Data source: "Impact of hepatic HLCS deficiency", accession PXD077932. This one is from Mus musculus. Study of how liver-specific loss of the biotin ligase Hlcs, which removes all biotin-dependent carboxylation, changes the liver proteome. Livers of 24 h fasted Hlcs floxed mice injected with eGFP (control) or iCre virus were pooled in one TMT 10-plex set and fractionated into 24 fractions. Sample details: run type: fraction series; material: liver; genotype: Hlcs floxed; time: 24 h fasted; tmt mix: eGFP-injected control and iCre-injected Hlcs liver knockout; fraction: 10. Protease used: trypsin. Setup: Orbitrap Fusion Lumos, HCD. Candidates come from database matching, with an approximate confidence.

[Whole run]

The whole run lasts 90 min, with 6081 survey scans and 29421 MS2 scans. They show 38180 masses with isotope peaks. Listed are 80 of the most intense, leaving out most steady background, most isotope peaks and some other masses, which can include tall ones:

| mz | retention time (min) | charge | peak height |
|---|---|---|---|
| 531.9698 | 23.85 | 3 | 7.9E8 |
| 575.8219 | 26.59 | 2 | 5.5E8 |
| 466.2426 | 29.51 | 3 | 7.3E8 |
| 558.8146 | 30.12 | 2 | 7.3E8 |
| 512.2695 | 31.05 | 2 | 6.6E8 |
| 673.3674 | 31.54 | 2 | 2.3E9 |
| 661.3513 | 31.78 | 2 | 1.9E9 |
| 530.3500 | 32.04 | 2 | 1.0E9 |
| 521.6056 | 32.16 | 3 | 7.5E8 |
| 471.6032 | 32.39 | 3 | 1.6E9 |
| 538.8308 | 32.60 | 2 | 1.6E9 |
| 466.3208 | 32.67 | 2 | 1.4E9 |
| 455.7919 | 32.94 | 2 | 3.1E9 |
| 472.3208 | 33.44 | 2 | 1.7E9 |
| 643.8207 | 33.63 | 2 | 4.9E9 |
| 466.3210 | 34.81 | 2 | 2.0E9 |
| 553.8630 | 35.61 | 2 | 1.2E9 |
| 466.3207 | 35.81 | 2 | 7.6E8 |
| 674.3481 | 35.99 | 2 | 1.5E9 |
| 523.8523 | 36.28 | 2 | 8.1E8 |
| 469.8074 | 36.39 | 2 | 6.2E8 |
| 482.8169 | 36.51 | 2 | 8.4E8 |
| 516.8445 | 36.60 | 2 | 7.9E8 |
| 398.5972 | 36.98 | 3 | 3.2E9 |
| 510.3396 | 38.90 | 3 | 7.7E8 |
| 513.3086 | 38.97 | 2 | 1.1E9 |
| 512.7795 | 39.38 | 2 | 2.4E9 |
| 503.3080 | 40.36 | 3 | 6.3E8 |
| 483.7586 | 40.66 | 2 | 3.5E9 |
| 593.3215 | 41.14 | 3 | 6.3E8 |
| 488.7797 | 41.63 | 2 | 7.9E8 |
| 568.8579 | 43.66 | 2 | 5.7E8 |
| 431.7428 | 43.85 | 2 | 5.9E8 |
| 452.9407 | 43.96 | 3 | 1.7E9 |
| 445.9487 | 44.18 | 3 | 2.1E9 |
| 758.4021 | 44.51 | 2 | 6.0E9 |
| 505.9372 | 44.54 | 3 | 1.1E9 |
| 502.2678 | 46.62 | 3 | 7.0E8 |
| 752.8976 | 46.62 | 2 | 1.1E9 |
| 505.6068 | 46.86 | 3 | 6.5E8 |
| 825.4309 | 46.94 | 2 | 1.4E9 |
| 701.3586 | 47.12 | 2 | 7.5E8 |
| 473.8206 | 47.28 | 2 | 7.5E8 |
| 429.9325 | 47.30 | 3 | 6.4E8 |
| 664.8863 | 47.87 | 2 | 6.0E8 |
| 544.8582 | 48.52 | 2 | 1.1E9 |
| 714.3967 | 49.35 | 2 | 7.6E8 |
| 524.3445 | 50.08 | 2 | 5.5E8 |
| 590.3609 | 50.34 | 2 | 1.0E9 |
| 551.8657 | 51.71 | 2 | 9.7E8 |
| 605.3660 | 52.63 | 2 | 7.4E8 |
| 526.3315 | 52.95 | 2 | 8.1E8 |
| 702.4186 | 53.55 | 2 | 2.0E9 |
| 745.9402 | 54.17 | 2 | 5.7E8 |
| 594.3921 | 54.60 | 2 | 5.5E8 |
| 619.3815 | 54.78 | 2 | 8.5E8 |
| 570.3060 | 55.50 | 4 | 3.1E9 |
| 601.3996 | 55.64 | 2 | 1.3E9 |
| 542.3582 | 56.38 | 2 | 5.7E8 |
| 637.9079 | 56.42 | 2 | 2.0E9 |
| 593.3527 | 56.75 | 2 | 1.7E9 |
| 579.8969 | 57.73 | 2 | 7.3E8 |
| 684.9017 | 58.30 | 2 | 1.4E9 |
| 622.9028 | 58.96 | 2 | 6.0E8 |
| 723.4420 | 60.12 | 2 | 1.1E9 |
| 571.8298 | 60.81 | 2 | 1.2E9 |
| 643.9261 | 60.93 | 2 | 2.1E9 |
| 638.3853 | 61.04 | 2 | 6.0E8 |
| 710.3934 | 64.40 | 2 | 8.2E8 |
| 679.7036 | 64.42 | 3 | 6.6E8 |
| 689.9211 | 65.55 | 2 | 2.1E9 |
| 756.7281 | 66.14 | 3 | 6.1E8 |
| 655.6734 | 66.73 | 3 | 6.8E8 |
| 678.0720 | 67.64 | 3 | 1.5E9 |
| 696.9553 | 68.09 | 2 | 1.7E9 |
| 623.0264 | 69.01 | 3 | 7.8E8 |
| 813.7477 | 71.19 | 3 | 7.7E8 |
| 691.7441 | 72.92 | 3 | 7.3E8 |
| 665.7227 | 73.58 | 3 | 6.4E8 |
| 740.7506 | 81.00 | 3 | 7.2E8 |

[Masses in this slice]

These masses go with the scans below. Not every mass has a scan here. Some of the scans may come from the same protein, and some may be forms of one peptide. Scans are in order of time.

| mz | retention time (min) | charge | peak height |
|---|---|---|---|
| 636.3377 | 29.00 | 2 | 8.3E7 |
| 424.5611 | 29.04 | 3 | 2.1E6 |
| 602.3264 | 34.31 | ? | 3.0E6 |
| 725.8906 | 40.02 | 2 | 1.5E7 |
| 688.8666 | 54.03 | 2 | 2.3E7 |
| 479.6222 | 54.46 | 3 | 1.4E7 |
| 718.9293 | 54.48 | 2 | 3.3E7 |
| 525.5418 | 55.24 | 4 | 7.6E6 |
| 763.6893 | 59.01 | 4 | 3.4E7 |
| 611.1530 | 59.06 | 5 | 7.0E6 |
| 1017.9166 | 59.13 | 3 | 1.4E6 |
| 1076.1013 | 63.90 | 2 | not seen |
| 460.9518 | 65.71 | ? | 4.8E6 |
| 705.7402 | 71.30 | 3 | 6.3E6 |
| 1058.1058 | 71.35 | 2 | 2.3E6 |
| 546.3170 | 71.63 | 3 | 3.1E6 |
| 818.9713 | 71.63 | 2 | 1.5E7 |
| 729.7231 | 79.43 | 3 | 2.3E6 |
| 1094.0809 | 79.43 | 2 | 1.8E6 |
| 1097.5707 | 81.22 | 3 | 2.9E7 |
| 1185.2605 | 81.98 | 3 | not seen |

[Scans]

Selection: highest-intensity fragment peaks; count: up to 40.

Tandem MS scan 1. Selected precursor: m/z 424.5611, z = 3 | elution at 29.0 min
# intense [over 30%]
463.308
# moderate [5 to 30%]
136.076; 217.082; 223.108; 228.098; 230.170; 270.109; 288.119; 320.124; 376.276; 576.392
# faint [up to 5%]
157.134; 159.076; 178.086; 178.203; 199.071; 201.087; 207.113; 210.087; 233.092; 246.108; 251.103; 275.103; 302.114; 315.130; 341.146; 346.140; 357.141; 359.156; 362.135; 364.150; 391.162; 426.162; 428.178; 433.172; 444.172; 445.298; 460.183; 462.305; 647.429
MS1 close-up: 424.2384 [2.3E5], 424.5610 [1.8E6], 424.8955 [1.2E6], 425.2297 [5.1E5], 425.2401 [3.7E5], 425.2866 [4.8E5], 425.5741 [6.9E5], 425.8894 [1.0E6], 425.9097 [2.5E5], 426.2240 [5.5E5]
Sequences that fit:
1. YSSASEAISK(+229.16) (prob. 99%)
Source protein: Carbonic anhydrase 1 (Ca1, P13634)
Marked peaks: 136.076 -> imm. Y; 159.076 -> int SA; 199.071 -> int SE-H2O; 201.087 -> int EA; 217.082 -> int SE; 223.108 -> a2; 228.098 -> int SSA-H2O; 230.170 -> intact tag; 233.092 -> b2-H2O; 246.108 -> int SSA; 251.103 -> b2; 270.109 -> int ASE-H2O; 288.119 -> int ASE; 320.124 -> b3-H2O; 359.156 -> int ASEA; 376.276 -> y1; 391.162 -> b4-H2O; 445.298 -> y2-H2O; 463.308 -> y2; 576.392 -> y3; 647.429 -> y4

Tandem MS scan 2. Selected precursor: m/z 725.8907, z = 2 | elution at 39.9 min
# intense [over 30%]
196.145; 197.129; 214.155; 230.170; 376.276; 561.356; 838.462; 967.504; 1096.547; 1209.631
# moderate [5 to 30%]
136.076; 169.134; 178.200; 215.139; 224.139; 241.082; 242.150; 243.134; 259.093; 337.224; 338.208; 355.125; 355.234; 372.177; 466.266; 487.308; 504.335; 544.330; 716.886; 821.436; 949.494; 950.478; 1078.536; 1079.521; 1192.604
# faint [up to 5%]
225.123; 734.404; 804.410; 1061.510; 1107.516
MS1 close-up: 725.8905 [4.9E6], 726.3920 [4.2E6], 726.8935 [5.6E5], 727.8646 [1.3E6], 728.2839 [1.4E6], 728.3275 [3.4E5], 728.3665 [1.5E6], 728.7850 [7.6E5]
Sequences that fit:
1. QILEENYGQK(+229.16) (prob. 99%)
Source protein: Farnesyl pyrophosphate synthase (Fdps, Q920E5)
Marked peaks: 136.076 -> imm. Y; 214.155 -> a2; 215.139 -> int LE-CO; 224.139 -> b2-H2O; 225.123 -> b2-NH3; 230.170 -> intact tag; 241.082 -> int EE-H2O; 242.150 -> b2; 243.134 -> int LE; 259.093 -> int EE; 337.224 -> b3-H2O; 338.208 -> b3-NH3; 355.234 -> b3; 372.177 -> int LEE; 376.276 -> y1; 466.266 -> b4-H2O; 487.308 -> y2-NH3; 504.335 -> y2; 544.330 -> y3-NH3; 561.356 -> y3; 716.886 -> prec-H2O++; 821.436 -> y5-NH3; 838.462 -> y5; 949.494 -> y6-H2O; 950.478 -> y6-NH3; 967.504 -> y6; 1078.536 -> y7-H2O; 1079.521 -> y7-NH3; 1096.547 -> y7; 1192.604 -> y8-NH3; 1209.631 -> y8

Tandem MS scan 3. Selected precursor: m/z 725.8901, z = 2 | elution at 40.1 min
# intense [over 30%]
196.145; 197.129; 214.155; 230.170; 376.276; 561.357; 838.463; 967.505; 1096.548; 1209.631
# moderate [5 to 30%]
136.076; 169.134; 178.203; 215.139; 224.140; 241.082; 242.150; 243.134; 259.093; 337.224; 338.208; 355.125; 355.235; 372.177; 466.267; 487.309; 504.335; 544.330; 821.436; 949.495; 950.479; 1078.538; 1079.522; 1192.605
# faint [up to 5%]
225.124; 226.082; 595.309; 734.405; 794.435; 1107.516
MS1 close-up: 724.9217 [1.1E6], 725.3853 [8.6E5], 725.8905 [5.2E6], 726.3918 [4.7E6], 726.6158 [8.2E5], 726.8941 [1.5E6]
The same precursor as scan 2 and at about the same time. Shared peaks include scan 2's b3, y1, y2, y3, y5, y6, y7 and y8.
Sequences that fit:
1. QILEENYGQK(+229.16) (prob. 99%)
Source protein: Farnesyl pyrophosphate synthase (Fdps, Q920E5)
Marked peaks: 136.076 -> imm. Y; 214.155 -> a2; 215.139 -> int LE-CO; 224.140 -> b2-H2O; 225.124 -> b2-NH3; 230.170 -> intact tag; 241.082 -> int EE-H2O; 242.150 -> b2; 243.134 -> int LE; 259.093 -> int EE; 337.224 -> b3-H2O; 338.208 -> b3-NH3; 355.235 -> b3; 372.177 -> int LEE; 376.276 -> y1; 466.267 -> b4-H2O; 487.309 -> y2-NH3; 504.335 -> y2; 544.330 -> y3-NH3; 561.357 -> y3; 595.309 -> b5-H2O; 821.436 -> y5-NH3; 838.463 -> y5; 949.495 -> y6-H2O; 950.479 -> y6-NH3; 967.505 -> y6; 1078.538 -> y7-H2O; 1079.522 -> y7-NH3; 1096.548 -> y7; 1192.605 -> y8-NH3; 1209.631 -> y8

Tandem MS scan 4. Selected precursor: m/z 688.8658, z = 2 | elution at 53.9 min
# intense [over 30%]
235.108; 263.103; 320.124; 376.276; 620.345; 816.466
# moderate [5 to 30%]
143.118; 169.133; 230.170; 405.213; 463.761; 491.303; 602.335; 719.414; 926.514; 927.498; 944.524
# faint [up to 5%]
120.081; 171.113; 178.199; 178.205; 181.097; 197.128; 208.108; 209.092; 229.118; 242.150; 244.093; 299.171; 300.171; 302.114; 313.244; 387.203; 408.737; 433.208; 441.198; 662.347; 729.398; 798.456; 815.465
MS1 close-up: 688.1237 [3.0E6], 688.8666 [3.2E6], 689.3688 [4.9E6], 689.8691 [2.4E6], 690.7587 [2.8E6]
Sequences that fit:
1. DFGIQPVEDK(+229.16) (prob. 99%)
Source protein: Ataxin-7-like protein 3B (Atxn7l3b, Q3UD01)
Marked peaks: 120.081 -> imm. F; 143.118 -> int GI-CO; 169.133 -> int PV-CO; 171.113 -> int GI; 197.128 -> int PV; 229.118 -> int VE; 230.170 -> intact tag; 235.108 -> a2; 242.150 -> int IQ; 263.103 -> b2; 299.171 -> int GIQ; 302.114 -> b3-H2O; 320.124 -> b3; 376.276 -> y1; 405.213 -> a4; 408.737 -> y5++; 433.208 -> b4; 441.198 -> int PVED; 463.761 -> y6-H2O++; 491.303 -> y2; 602.335 -> y3-H2O; 620.345 -> y3; 719.414 -> y4; 798.456 -> y5-H2O; 816.466 -> y5; 926.514 -> y6-H2O; 927.498 -> y6-NH3; 944.524 -> y6

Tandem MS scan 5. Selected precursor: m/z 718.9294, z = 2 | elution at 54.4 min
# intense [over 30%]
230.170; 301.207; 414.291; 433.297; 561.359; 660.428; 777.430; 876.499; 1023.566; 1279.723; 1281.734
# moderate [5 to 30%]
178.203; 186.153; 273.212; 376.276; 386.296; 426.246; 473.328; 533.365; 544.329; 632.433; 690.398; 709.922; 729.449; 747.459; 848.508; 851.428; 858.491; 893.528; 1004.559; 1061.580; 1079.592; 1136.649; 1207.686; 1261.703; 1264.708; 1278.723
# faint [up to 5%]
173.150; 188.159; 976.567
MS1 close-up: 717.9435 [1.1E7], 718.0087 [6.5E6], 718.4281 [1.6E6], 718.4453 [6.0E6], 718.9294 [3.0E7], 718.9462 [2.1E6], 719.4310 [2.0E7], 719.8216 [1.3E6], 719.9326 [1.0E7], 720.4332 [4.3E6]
Sequences that fit:
1. (+229.16)-ALFVSEQGK(+229.16) (prob. 99%)
Source protein: Complement factor B (Cfb, P04186)
Marked peaks: 230.170 -> intact tag; 273.212 -> a1; 301.207 -> b1; 376.276 -> y1; 386.296 -> a2; 414.291 -> b2; 433.297 -> y2; 533.365 -> a3; 544.329 -> y3-NH3; 561.359 -> b3; 632.433 -> a4; 660.428 -> b4; 690.398 -> y4; 709.922 -> prec-H2O++; 729.449 -> b5-H2O; 747.459 -> b5; 777.430 -> y5; 848.508 -> a6; 858.491 -> b6-H2O; 876.499 -> b6; 976.567 -> a7; 1004.559 -> b7; 1023.566 -> y7; 1061.580 -> b8; 1136.649 -> y8

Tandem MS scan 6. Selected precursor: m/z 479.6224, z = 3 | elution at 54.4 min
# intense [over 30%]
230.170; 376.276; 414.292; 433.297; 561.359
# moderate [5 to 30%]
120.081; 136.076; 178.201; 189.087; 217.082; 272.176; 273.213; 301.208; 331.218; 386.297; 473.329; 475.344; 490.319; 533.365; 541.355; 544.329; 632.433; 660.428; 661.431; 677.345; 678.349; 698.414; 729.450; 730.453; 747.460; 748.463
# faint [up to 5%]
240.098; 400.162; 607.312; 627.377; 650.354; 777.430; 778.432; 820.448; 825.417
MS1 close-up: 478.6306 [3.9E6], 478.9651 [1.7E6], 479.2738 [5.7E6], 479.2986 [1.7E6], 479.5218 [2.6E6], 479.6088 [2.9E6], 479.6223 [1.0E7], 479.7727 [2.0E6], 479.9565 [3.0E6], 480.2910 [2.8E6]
Same neutral mass as scan 5, in a different charge state and at about the same time. Shared peaks include scan 5's b1, b2, b3, b4, b5, y1, y2 and y5.
Sequences that fit:
1. (+229.16)-ALFVSEQGK(+229.16) (prob. 99%)
Source protein: Complement factor B (Cfb, P04186)
Marked peaks: 120.081 -> imm. F; 189.087 -> int SE-CO; 217.082 -> int SE; 230.170 -> intact tag; 273.213 -> a1; 301.208 -> b1; 376.276 -> y1; 386.297 -> a2; 414.292 -> b2; 433.297 -> y2; 533.365 -> a3; 544.329 -> y3-NH3; 561.359 -> b3; 632.433 -> a4; 660.428 -> b4; 729.450 -> b5-H2O; 747.460 -> b5; 777.430 -> y5

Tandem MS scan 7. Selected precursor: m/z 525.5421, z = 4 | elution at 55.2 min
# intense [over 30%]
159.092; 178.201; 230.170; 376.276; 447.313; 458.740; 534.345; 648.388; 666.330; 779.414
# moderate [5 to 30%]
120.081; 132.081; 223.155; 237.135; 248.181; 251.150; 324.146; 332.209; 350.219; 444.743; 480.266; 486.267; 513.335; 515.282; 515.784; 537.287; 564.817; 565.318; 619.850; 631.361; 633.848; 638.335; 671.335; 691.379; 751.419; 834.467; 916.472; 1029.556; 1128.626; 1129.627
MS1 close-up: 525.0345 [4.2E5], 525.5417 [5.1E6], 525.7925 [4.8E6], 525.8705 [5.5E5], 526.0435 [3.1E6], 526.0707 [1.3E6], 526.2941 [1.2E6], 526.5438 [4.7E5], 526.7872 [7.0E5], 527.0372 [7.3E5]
Sequences that fit:
1. (+229.16)-YSGELHLVHWNSAK(+229.16) (prob. 99%)
Source protein: Carbonic anhydrase 1 (Ca1, P13634)
Marked peaks: 159.092 -> imm. W; 223.155 -> int LH-CO; 230.170 -> intact tag; 237.135 -> int VH; 251.150 -> int LH; 324.146 -> int HW; 350.219 -> int HLV; 376.276 -> y1; 447.313 -> y2; 458.740 -> b6++; 480.266 -> b2; 486.267 -> y6++; 515.282 -> b7++; 515.784 -> b7++ iso1; 534.345 -> y3; 537.287 -> b3; 564.817 -> b8++; 565.318 -> b8++ iso1; 631.361 -> y4-NH3; 638.335 -> a4; 648.388 -> y4; 666.330 -> b4; 751.419 -> a5; 779.414 -> b5; 834.467 -> y5; 916.472 -> b6; 1029.556 -> b7; 1128.626 -> b8; 1129.627 -> b8 iso1

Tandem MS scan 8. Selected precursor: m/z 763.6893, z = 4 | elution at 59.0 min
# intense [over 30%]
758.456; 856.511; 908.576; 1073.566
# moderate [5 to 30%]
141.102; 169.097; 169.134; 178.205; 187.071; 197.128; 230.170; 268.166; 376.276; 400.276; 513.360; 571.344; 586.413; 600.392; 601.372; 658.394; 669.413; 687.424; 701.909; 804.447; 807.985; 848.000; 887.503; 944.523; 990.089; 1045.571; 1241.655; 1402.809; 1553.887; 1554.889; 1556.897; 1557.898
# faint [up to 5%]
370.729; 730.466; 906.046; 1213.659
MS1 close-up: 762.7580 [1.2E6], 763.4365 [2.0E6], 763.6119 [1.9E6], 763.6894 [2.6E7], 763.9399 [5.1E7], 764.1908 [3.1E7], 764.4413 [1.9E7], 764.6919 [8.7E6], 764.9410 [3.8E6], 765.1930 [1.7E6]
Sequences that fit:
1. (+229.16)-GLLSSAEGEPAVPVLSNHRPPQPLK(+229.16) (prob. 99%)
Source protein: Carbonic anhydrase 1 (Ca1, P13634)
Marked peaks: 141.102 -> int PA-CO; 169.097 -> int PA; 169.134 -> int VP-CO; 187.071 -> int EG; 197.128 -> int VP; 230.170 -> intact tag; 268.166 -> int PAV; 376.276 -> y1; 400.276 -> b2; 513.360 -> b3; 571.344 -> y13+++; 586.413 -> y3; 600.392 -> b4; 601.372 -> y8++; 658.394 -> y9++; 669.413 -> b5-H2O; 687.424 -> b5; 701.909 -> y10++; 730.466 -> a6; 758.456 -> b6; 807.985 -> y12++; 848.000 -> y13-NH3++; 856.511 -> y13++; 887.503 -> b7; 906.046 -> y14++; 908.576 -> y6; 944.523 -> b8; 990.089 -> y16++; 1045.571 -> a9; 1073.566 -> b9; 1213.659 -> a11; 1241.655 -> b11; 1402.809 -> y10

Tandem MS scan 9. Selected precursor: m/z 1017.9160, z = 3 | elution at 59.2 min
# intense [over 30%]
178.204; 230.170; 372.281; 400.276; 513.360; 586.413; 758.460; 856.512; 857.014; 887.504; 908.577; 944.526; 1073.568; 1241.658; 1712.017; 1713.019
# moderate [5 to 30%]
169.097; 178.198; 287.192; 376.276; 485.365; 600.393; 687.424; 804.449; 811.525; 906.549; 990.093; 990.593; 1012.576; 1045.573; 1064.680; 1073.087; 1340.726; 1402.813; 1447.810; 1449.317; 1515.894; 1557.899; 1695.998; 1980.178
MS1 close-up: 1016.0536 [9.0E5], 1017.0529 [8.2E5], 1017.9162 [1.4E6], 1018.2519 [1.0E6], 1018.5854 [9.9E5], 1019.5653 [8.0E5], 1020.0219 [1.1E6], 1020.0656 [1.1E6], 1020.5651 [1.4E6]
The same neutral mass as scan 8, in a different charge state and at about the same time. Shared peaks include that scan's b9, b11, y1, y3, y6, y10, y13++ and y16++.
Sequences that fit:
1. (+229.16)-GLLSSAEGEPAVPVLSNHRPPQPLK(+229.16) (prob. 99%)
Source protein: Carbonic anhydrase 1 (Ca1, P13634)
Marked peaks: 169.097 -> int PA; 230.170 -> intact tag; 287.192 -> b1; 372.281 -> a2; 376.276 -> y1; 400.276 -> b2; 485.365 -> a3; 513.360 -> b3; 586.413 -> y3; 600.393 -> b4; 687.424 -> b5; 758.460 -> b6; 811.525 -> y5; 856.512 -> y13++; 857.014 -> y13++ iso1; 887.504 -> b7; 908.577 -> y6; 944.526 -> b8; 990.093 -> y16++; 990.593 -> y16++ iso1; 1045.573 -> a9; 1064.680 -> y7; 1073.568 -> b9; 1241.658 -> b11; 1340.726 -> b12; 1402.813 -> y10; 1515.894 -> y11; 1712.017 -> y13; 1713.019 -> y13 iso1

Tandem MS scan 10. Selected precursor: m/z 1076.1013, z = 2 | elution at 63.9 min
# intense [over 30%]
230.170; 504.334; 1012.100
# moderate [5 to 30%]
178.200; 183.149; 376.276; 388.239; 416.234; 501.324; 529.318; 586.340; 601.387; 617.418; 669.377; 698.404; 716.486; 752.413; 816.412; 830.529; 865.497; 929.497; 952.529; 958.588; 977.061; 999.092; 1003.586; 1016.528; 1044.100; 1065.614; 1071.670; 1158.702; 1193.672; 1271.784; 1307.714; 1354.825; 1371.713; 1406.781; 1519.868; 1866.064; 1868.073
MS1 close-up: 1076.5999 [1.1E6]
Sequences that fit:
1. (+229.16)-GELGM(+15.99)M(+15.99)LSLQNVIQK(+229.16) (prob. 99%)
Source protein: Armadillo repeat-containing protein 1 (Armc1, Q9D7A8)
Marked peaks: 230.170 -> intact tag; 376.276 -> y1; 388.239 -> a2; 416.234 -> b2; 501.324 -> a3; 504.334 -> y2; 529.318 -> b3; 586.340 -> b4; 617.418 -> y3; 669.377 -> b5-CH4SO; 716.486 -> y4; 816.412 -> b6-CH4SO; 830.529 -> y5; 929.497 -> b7-CH4SO; 958.588 -> y6; 1016.528 -> b8-CH4SO; 1044.100 -> prec-CH4SO++; 1071.670 -> y7; 1158.702 -> y8; 1271.784 -> y9; 1354.825 -> y10-CH4SO; 1371.713 -> b11-CH4SO

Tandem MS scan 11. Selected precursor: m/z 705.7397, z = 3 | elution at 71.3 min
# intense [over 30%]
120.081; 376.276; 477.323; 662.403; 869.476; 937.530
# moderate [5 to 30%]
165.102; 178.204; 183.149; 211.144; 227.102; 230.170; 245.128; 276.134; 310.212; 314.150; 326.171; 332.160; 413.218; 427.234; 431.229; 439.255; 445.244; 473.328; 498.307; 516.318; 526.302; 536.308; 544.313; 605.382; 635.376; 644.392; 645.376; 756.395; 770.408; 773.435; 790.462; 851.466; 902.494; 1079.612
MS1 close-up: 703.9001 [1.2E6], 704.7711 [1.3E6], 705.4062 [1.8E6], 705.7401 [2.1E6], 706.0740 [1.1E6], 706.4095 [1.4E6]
Sequences that fit:
1. IPFSVPEVPLVFQGQTK(+229.16) (prob. 99%)
Source protein: Interferon-induced 35 kDa protein homolog (Ifi35, Q9D8C4)
Marked peaks: 120.081 -> imm. F; 183.149 -> a2; 211.144 -> b2; 227.102 -> int PE; 230.170 -> intact tag; 245.128 -> int PF; 276.134 -> int FQ; 310.212 -> int VPL; 314.150 -> int PFS-H2O; 326.171 -> int VPE; 332.160 -> int PFS; 376.276 -> y1; 427.234 -> b4-H2O; 431.229 -> int PFSV; 439.255 -> int EVPL; 445.244 -> b4; 477.323 -> y2; 516.318 -> a5; 526.302 -> b5-H2O; 536.308 -> int PEVPL; 544.313 -> b5; 605.382 -> y3; 635.376 -> int PEVPLV; 644.392 -> y4-H2O; 645.376 -> y4-NH3; 662.403 -> y4; 770.408 -> b7; 773.435 -> y5-NH3; 790.462 -> y5; 851.466 -> b8-H2O; 869.476 -> b8; 937.530 -> y6; 1079.612 -> b10

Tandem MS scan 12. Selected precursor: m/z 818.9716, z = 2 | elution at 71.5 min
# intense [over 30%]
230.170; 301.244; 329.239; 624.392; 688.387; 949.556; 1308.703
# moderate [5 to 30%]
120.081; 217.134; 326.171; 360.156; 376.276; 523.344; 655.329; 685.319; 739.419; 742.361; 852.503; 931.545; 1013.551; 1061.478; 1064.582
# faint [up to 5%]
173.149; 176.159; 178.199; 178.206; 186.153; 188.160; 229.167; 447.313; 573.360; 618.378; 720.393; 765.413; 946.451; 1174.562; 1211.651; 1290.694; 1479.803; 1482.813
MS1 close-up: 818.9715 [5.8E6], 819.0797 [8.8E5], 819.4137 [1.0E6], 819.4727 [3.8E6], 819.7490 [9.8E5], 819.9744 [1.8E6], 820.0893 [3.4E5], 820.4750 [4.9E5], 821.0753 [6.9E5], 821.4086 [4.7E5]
Sequences that fit:
1. (+229.16)-VPFDPLDTFK(+229.16) (prob. 99%)
Source protein: Serine protease inhibitor A3N (Serpina3n, Q91WP6)
Marked peaks: 120.081 -> imm. F; 230.170 -> intact tag; 301.244 -> a1; 326.171 -> int DPL; 329.239 -> b1; 360.156 -> int PFD; 376.276 -> y1; 523.344 -> y2; 573.360 -> b3; 624.392 -> y3; 685.319 -> int PFDPLD; 688.387 -> b4; 739.419 -> y4; 852.503 -> y5; 931.545 -> y6-H2O; 949.556 -> y6; 1013.551 -> b7; 1064.582 -> y7; 1211.651 -> y8; 1290.694 -> y9-H2O; 1308.703 -> y9
Probably mixed in: (+229.16)-YFDSFGDLSSASAIM(+15.99)GNAK(+229.16) (3+), giving 447.313 -> y2; 618.378 -> y4; 655.329 -> b3; 742.361 -> b4; 765.413 -> y5; 946.451 -> b6; 1061.478 -> b7; 1174.562 -> b8

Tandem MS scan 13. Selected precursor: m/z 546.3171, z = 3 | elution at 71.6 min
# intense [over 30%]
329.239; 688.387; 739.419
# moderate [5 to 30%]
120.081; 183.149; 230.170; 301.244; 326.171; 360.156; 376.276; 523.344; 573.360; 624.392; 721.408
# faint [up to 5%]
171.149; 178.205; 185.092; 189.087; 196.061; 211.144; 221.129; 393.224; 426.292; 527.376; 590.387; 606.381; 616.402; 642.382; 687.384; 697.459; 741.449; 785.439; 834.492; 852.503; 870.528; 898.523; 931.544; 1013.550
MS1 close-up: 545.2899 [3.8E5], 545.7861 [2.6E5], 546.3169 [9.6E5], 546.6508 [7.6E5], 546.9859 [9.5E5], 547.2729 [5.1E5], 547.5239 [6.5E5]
Same neutral mass as scan 12, at another charge and at about the same time. The peaks in common include scan 12's b3, b4, b7, y1, y2, y3, y4 and y5.
Sequences that fit:
1. (+229.16)-VPFDPLDTFK(+229.16) (prob. 99%)
Source protein: Serine protease inhibitor A3N (Serpina3n, Q91WP6)
Marked peaks: 120.081 -> imm. F; 183.149 -> int PL-CO; 211.144 -> int PL; 230.170 -> intact tag; 301.244 -> a1; 326.171 -> int DPL; 329.239 -> b1; 360.156 -> int PFD; 376.276 -> y1; 426.292 -> b2; 523.344 -> y2; 573.360 -> b3; 606.381 -> y3-H2O; 624.392 -> y3; 688.387 -> b4; 721.408 -> y4-H2O; 739.419 -> y4; 785.439 -> b5; 834.492 -> y5-H2O; 852.503 -> y5; 870.528 -> a6; 898.523 -> b6; 931.544 -> y6-H2O; 1013.550 -> b7

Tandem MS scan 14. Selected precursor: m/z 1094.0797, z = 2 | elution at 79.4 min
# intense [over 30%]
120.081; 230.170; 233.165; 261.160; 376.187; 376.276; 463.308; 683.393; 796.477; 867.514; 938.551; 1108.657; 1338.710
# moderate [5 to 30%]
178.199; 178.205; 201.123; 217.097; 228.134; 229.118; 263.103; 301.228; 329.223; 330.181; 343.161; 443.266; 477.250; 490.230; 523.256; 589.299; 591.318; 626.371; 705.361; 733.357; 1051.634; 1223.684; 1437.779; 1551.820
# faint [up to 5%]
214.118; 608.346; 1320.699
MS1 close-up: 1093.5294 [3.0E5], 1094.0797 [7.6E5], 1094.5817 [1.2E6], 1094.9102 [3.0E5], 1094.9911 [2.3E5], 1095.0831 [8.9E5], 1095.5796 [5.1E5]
Sequences that fit:
1. FLFDLNVDDGLAALGYSK(+229.16) (prob. 98%)
Source protein: Hydroxyacid-oxoacid transhydrogenase, mitochondrial (Adhfe1, Q8R0N6)
Marked peaks: 120.081 -> imm. F; 201.123 -> int DL-CO; 214.118 -> int NV; 228.134 -> int LN; 229.118 -> int DL; 230.170 -> intact tag; 233.165 -> a2; 261.160 -> b2; 263.103 -> int FD; 343.161 -> int DLN; 376.187 -> int LFD; 376.276 -> y1; 463.308 -> y2; 490.230 -> int FDLN; 523.256 -> b4; 626.371 -> y3; 683.393 -> y4; 733.357 -> b6-NH3; 796.477 -> y5; 867.514 -> y6; 938.551 -> y7; 1051.634 -> y8; 1108.657 -> y9; 1223.684 -> y10; 1320.699 -> y11-H2O; 1338.710 -> y11; 1437.779 -> y12; 1551.820 -> y13

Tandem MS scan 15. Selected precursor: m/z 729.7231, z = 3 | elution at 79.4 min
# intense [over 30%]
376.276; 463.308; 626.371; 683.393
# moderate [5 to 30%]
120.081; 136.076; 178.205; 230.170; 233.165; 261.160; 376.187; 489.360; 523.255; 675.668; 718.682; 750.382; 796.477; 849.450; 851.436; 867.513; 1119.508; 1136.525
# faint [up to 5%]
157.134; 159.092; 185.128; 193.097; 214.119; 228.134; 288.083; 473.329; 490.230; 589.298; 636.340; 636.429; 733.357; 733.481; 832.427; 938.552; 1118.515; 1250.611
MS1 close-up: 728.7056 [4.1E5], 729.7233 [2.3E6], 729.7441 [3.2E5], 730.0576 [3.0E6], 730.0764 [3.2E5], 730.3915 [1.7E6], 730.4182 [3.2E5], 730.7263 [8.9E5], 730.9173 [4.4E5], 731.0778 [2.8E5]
The same neutral mass as scan 14, in a different charge state and at about the same time. Shared peaks include that scan's b4, y1, y2, y3, y4, y5, y6 and y7.
Sequences that fit:
1. FLFDLNVDDGLAALGYSK(+229.16) (prob. 99%)
Source protein: Hydroxyacid-oxoacid transhydrogenase, mitochondrial (Adhfe1, Q8R0N6)
Marked peaks: 120.081 -> imm. F; 136.076 -> imm. Y; 157.134 -> int LA-CO; 185.128 -> int LA; 214.119 -> int NV; 228.134 -> int LN; 230.170 -> intact tag; 233.165 -> a2; 261.160 -> b2; 288.083 -> int DDG; 376.187 -> int LFD; 376.276 -> y1; 463.308 -> y2; 490.230 -> int FDLN; 523.255 -> b4; 626.371 -> y3; 636.340 -> b5; 683.393 -> y4; 733.357 -> b6-NH3; 750.382 -> b6; 796.477 -> y5; 832.427 -> b7-NH3; 849.450 -> b7; 867.513 -> y6; 938.552 -> y7; 1118.515 -> b10-H2O; 1119.508 -> b10-NH3; 1136.525 -> b10

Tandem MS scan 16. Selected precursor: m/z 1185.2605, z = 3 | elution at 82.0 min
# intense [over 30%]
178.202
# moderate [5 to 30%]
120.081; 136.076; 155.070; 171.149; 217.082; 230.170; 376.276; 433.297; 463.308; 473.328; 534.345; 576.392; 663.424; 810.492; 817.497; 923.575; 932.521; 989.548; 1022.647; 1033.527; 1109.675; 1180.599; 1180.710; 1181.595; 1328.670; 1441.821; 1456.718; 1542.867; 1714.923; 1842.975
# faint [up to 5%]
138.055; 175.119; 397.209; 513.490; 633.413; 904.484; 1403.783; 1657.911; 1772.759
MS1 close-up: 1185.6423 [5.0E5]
Sequences that fit:
1. (+229.16)-ILMEMGEFFQVQDDYLDLFGDPSVTGK(+229.16) with an M+1 precursor (prob. 80%)
2. (+229.16)-ILMEMGEFFQ(+0.98)VQDDYLDLFGDPSVTGK(+229.16) (prob. 10%)
Either deamidation, or the instrument picked a heavier isotope.
Source protein: Farnesyl pyrophosphate synthase (Fdps, Q920E5)
Marked peaks under the best match: 120.081 -> imm. F; 136.076 -> imm. Y; 230.170 -> intact tag; 376.276 -> y1; 433.297 -> y2; 534.345 -> y3; 633.413 -> y4; 817.497 -> y6; 904.484 -> b6; 932.521 -> y7; 989.548 -> y8; 1033.527 -> b7; 1180.599 -> b8; 1181.595 -> b8 iso1

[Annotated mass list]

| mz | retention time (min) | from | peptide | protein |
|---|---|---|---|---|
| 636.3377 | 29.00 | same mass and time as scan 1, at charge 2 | YSSASEAISK(+229.16) | Ca1 |
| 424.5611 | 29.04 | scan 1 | YSSASEAISK(+229.16) | Ca1 |
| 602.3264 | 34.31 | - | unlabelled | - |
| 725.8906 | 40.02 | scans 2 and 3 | QILEENYGQK(+229.16) | Fdps |
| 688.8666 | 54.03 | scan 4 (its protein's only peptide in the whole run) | DFGIQPVEDK(+229.16) | Atxn7l3b (rests on one peptide) |
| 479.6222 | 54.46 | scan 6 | (+229.16)-ALFVSEQGK(+229.16) | Cfb |
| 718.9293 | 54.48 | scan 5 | (+229.16)-ALFVSEQGK(+229.16) | Cfb |
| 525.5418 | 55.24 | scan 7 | (+229.16)-YSGELHLVHWNSAK(+229.16) | Ca1 |
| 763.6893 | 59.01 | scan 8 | (+229.16)-GLLSSAEGEPAVPVLSNHRPPQPLK(+229.16) | Ca1 |
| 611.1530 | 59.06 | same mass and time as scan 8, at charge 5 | (+229.16)-GLLSSAEGEPAVPVLSNHRPPQPLK(+229.16) | Ca1 |
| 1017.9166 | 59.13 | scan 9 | (+229.16)-GLLSSAEGEPAVPVLSNHRPPQPLK(+229.16) | Ca1 |
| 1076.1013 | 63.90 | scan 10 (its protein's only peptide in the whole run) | (+229.16)-GELGM(+15.99)M(+15.99)LSLQNVIQK(+229.16) | Armc1 (rests on one peptide) |
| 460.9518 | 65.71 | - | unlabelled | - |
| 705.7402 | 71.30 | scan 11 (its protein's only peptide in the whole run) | IPFSVPEVPLVFQGQTK(+229.16) | Ifi35 (rests on one peptide) |
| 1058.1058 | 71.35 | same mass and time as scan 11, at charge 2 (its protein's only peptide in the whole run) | IPFSVPEVPLVFQGQTK(+229.16) | Ifi35 (rests on one peptide) |
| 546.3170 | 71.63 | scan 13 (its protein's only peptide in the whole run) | (+229.16)-VPFDPLDTFK(+229.16) | Serpina3n (rests on one peptide) |
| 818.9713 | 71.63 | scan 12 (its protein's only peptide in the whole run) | (+229.16)-VPFDPLDTFK(+229.16) | Serpina3n (rests on one peptide) |
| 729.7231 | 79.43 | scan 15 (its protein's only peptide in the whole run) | FLFDLNVDDGLAALGYSK(+229.16) | Adhfe1 (rests on one peptide) |
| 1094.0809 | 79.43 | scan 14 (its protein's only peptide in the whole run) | FLFDLNVDDGLAALGYSK(+229.16) | Adhfe1 (rests on one peptide) |
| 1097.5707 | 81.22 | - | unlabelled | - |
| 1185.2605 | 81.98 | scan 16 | (+229.16)-ILMEMGEFFQVQDDYLDLFGDPSVTGK(+229.16) with an M+1 precursor (uncertain) | Fdps |

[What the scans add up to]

- Scans 1, 7, 8 and 9: 3 peptides of Carbonic anhydrase 1 (Ca1, P13634). These scans cover residues 115-138 and 229-253 of its 261 residues.
- Scans 2, 3 and 16: 2 peptides of Farnesyl pyrophosphate synthase (Fdps, Q920E5). These scans cover residues 231-257 and 284-293 of its 353 residues.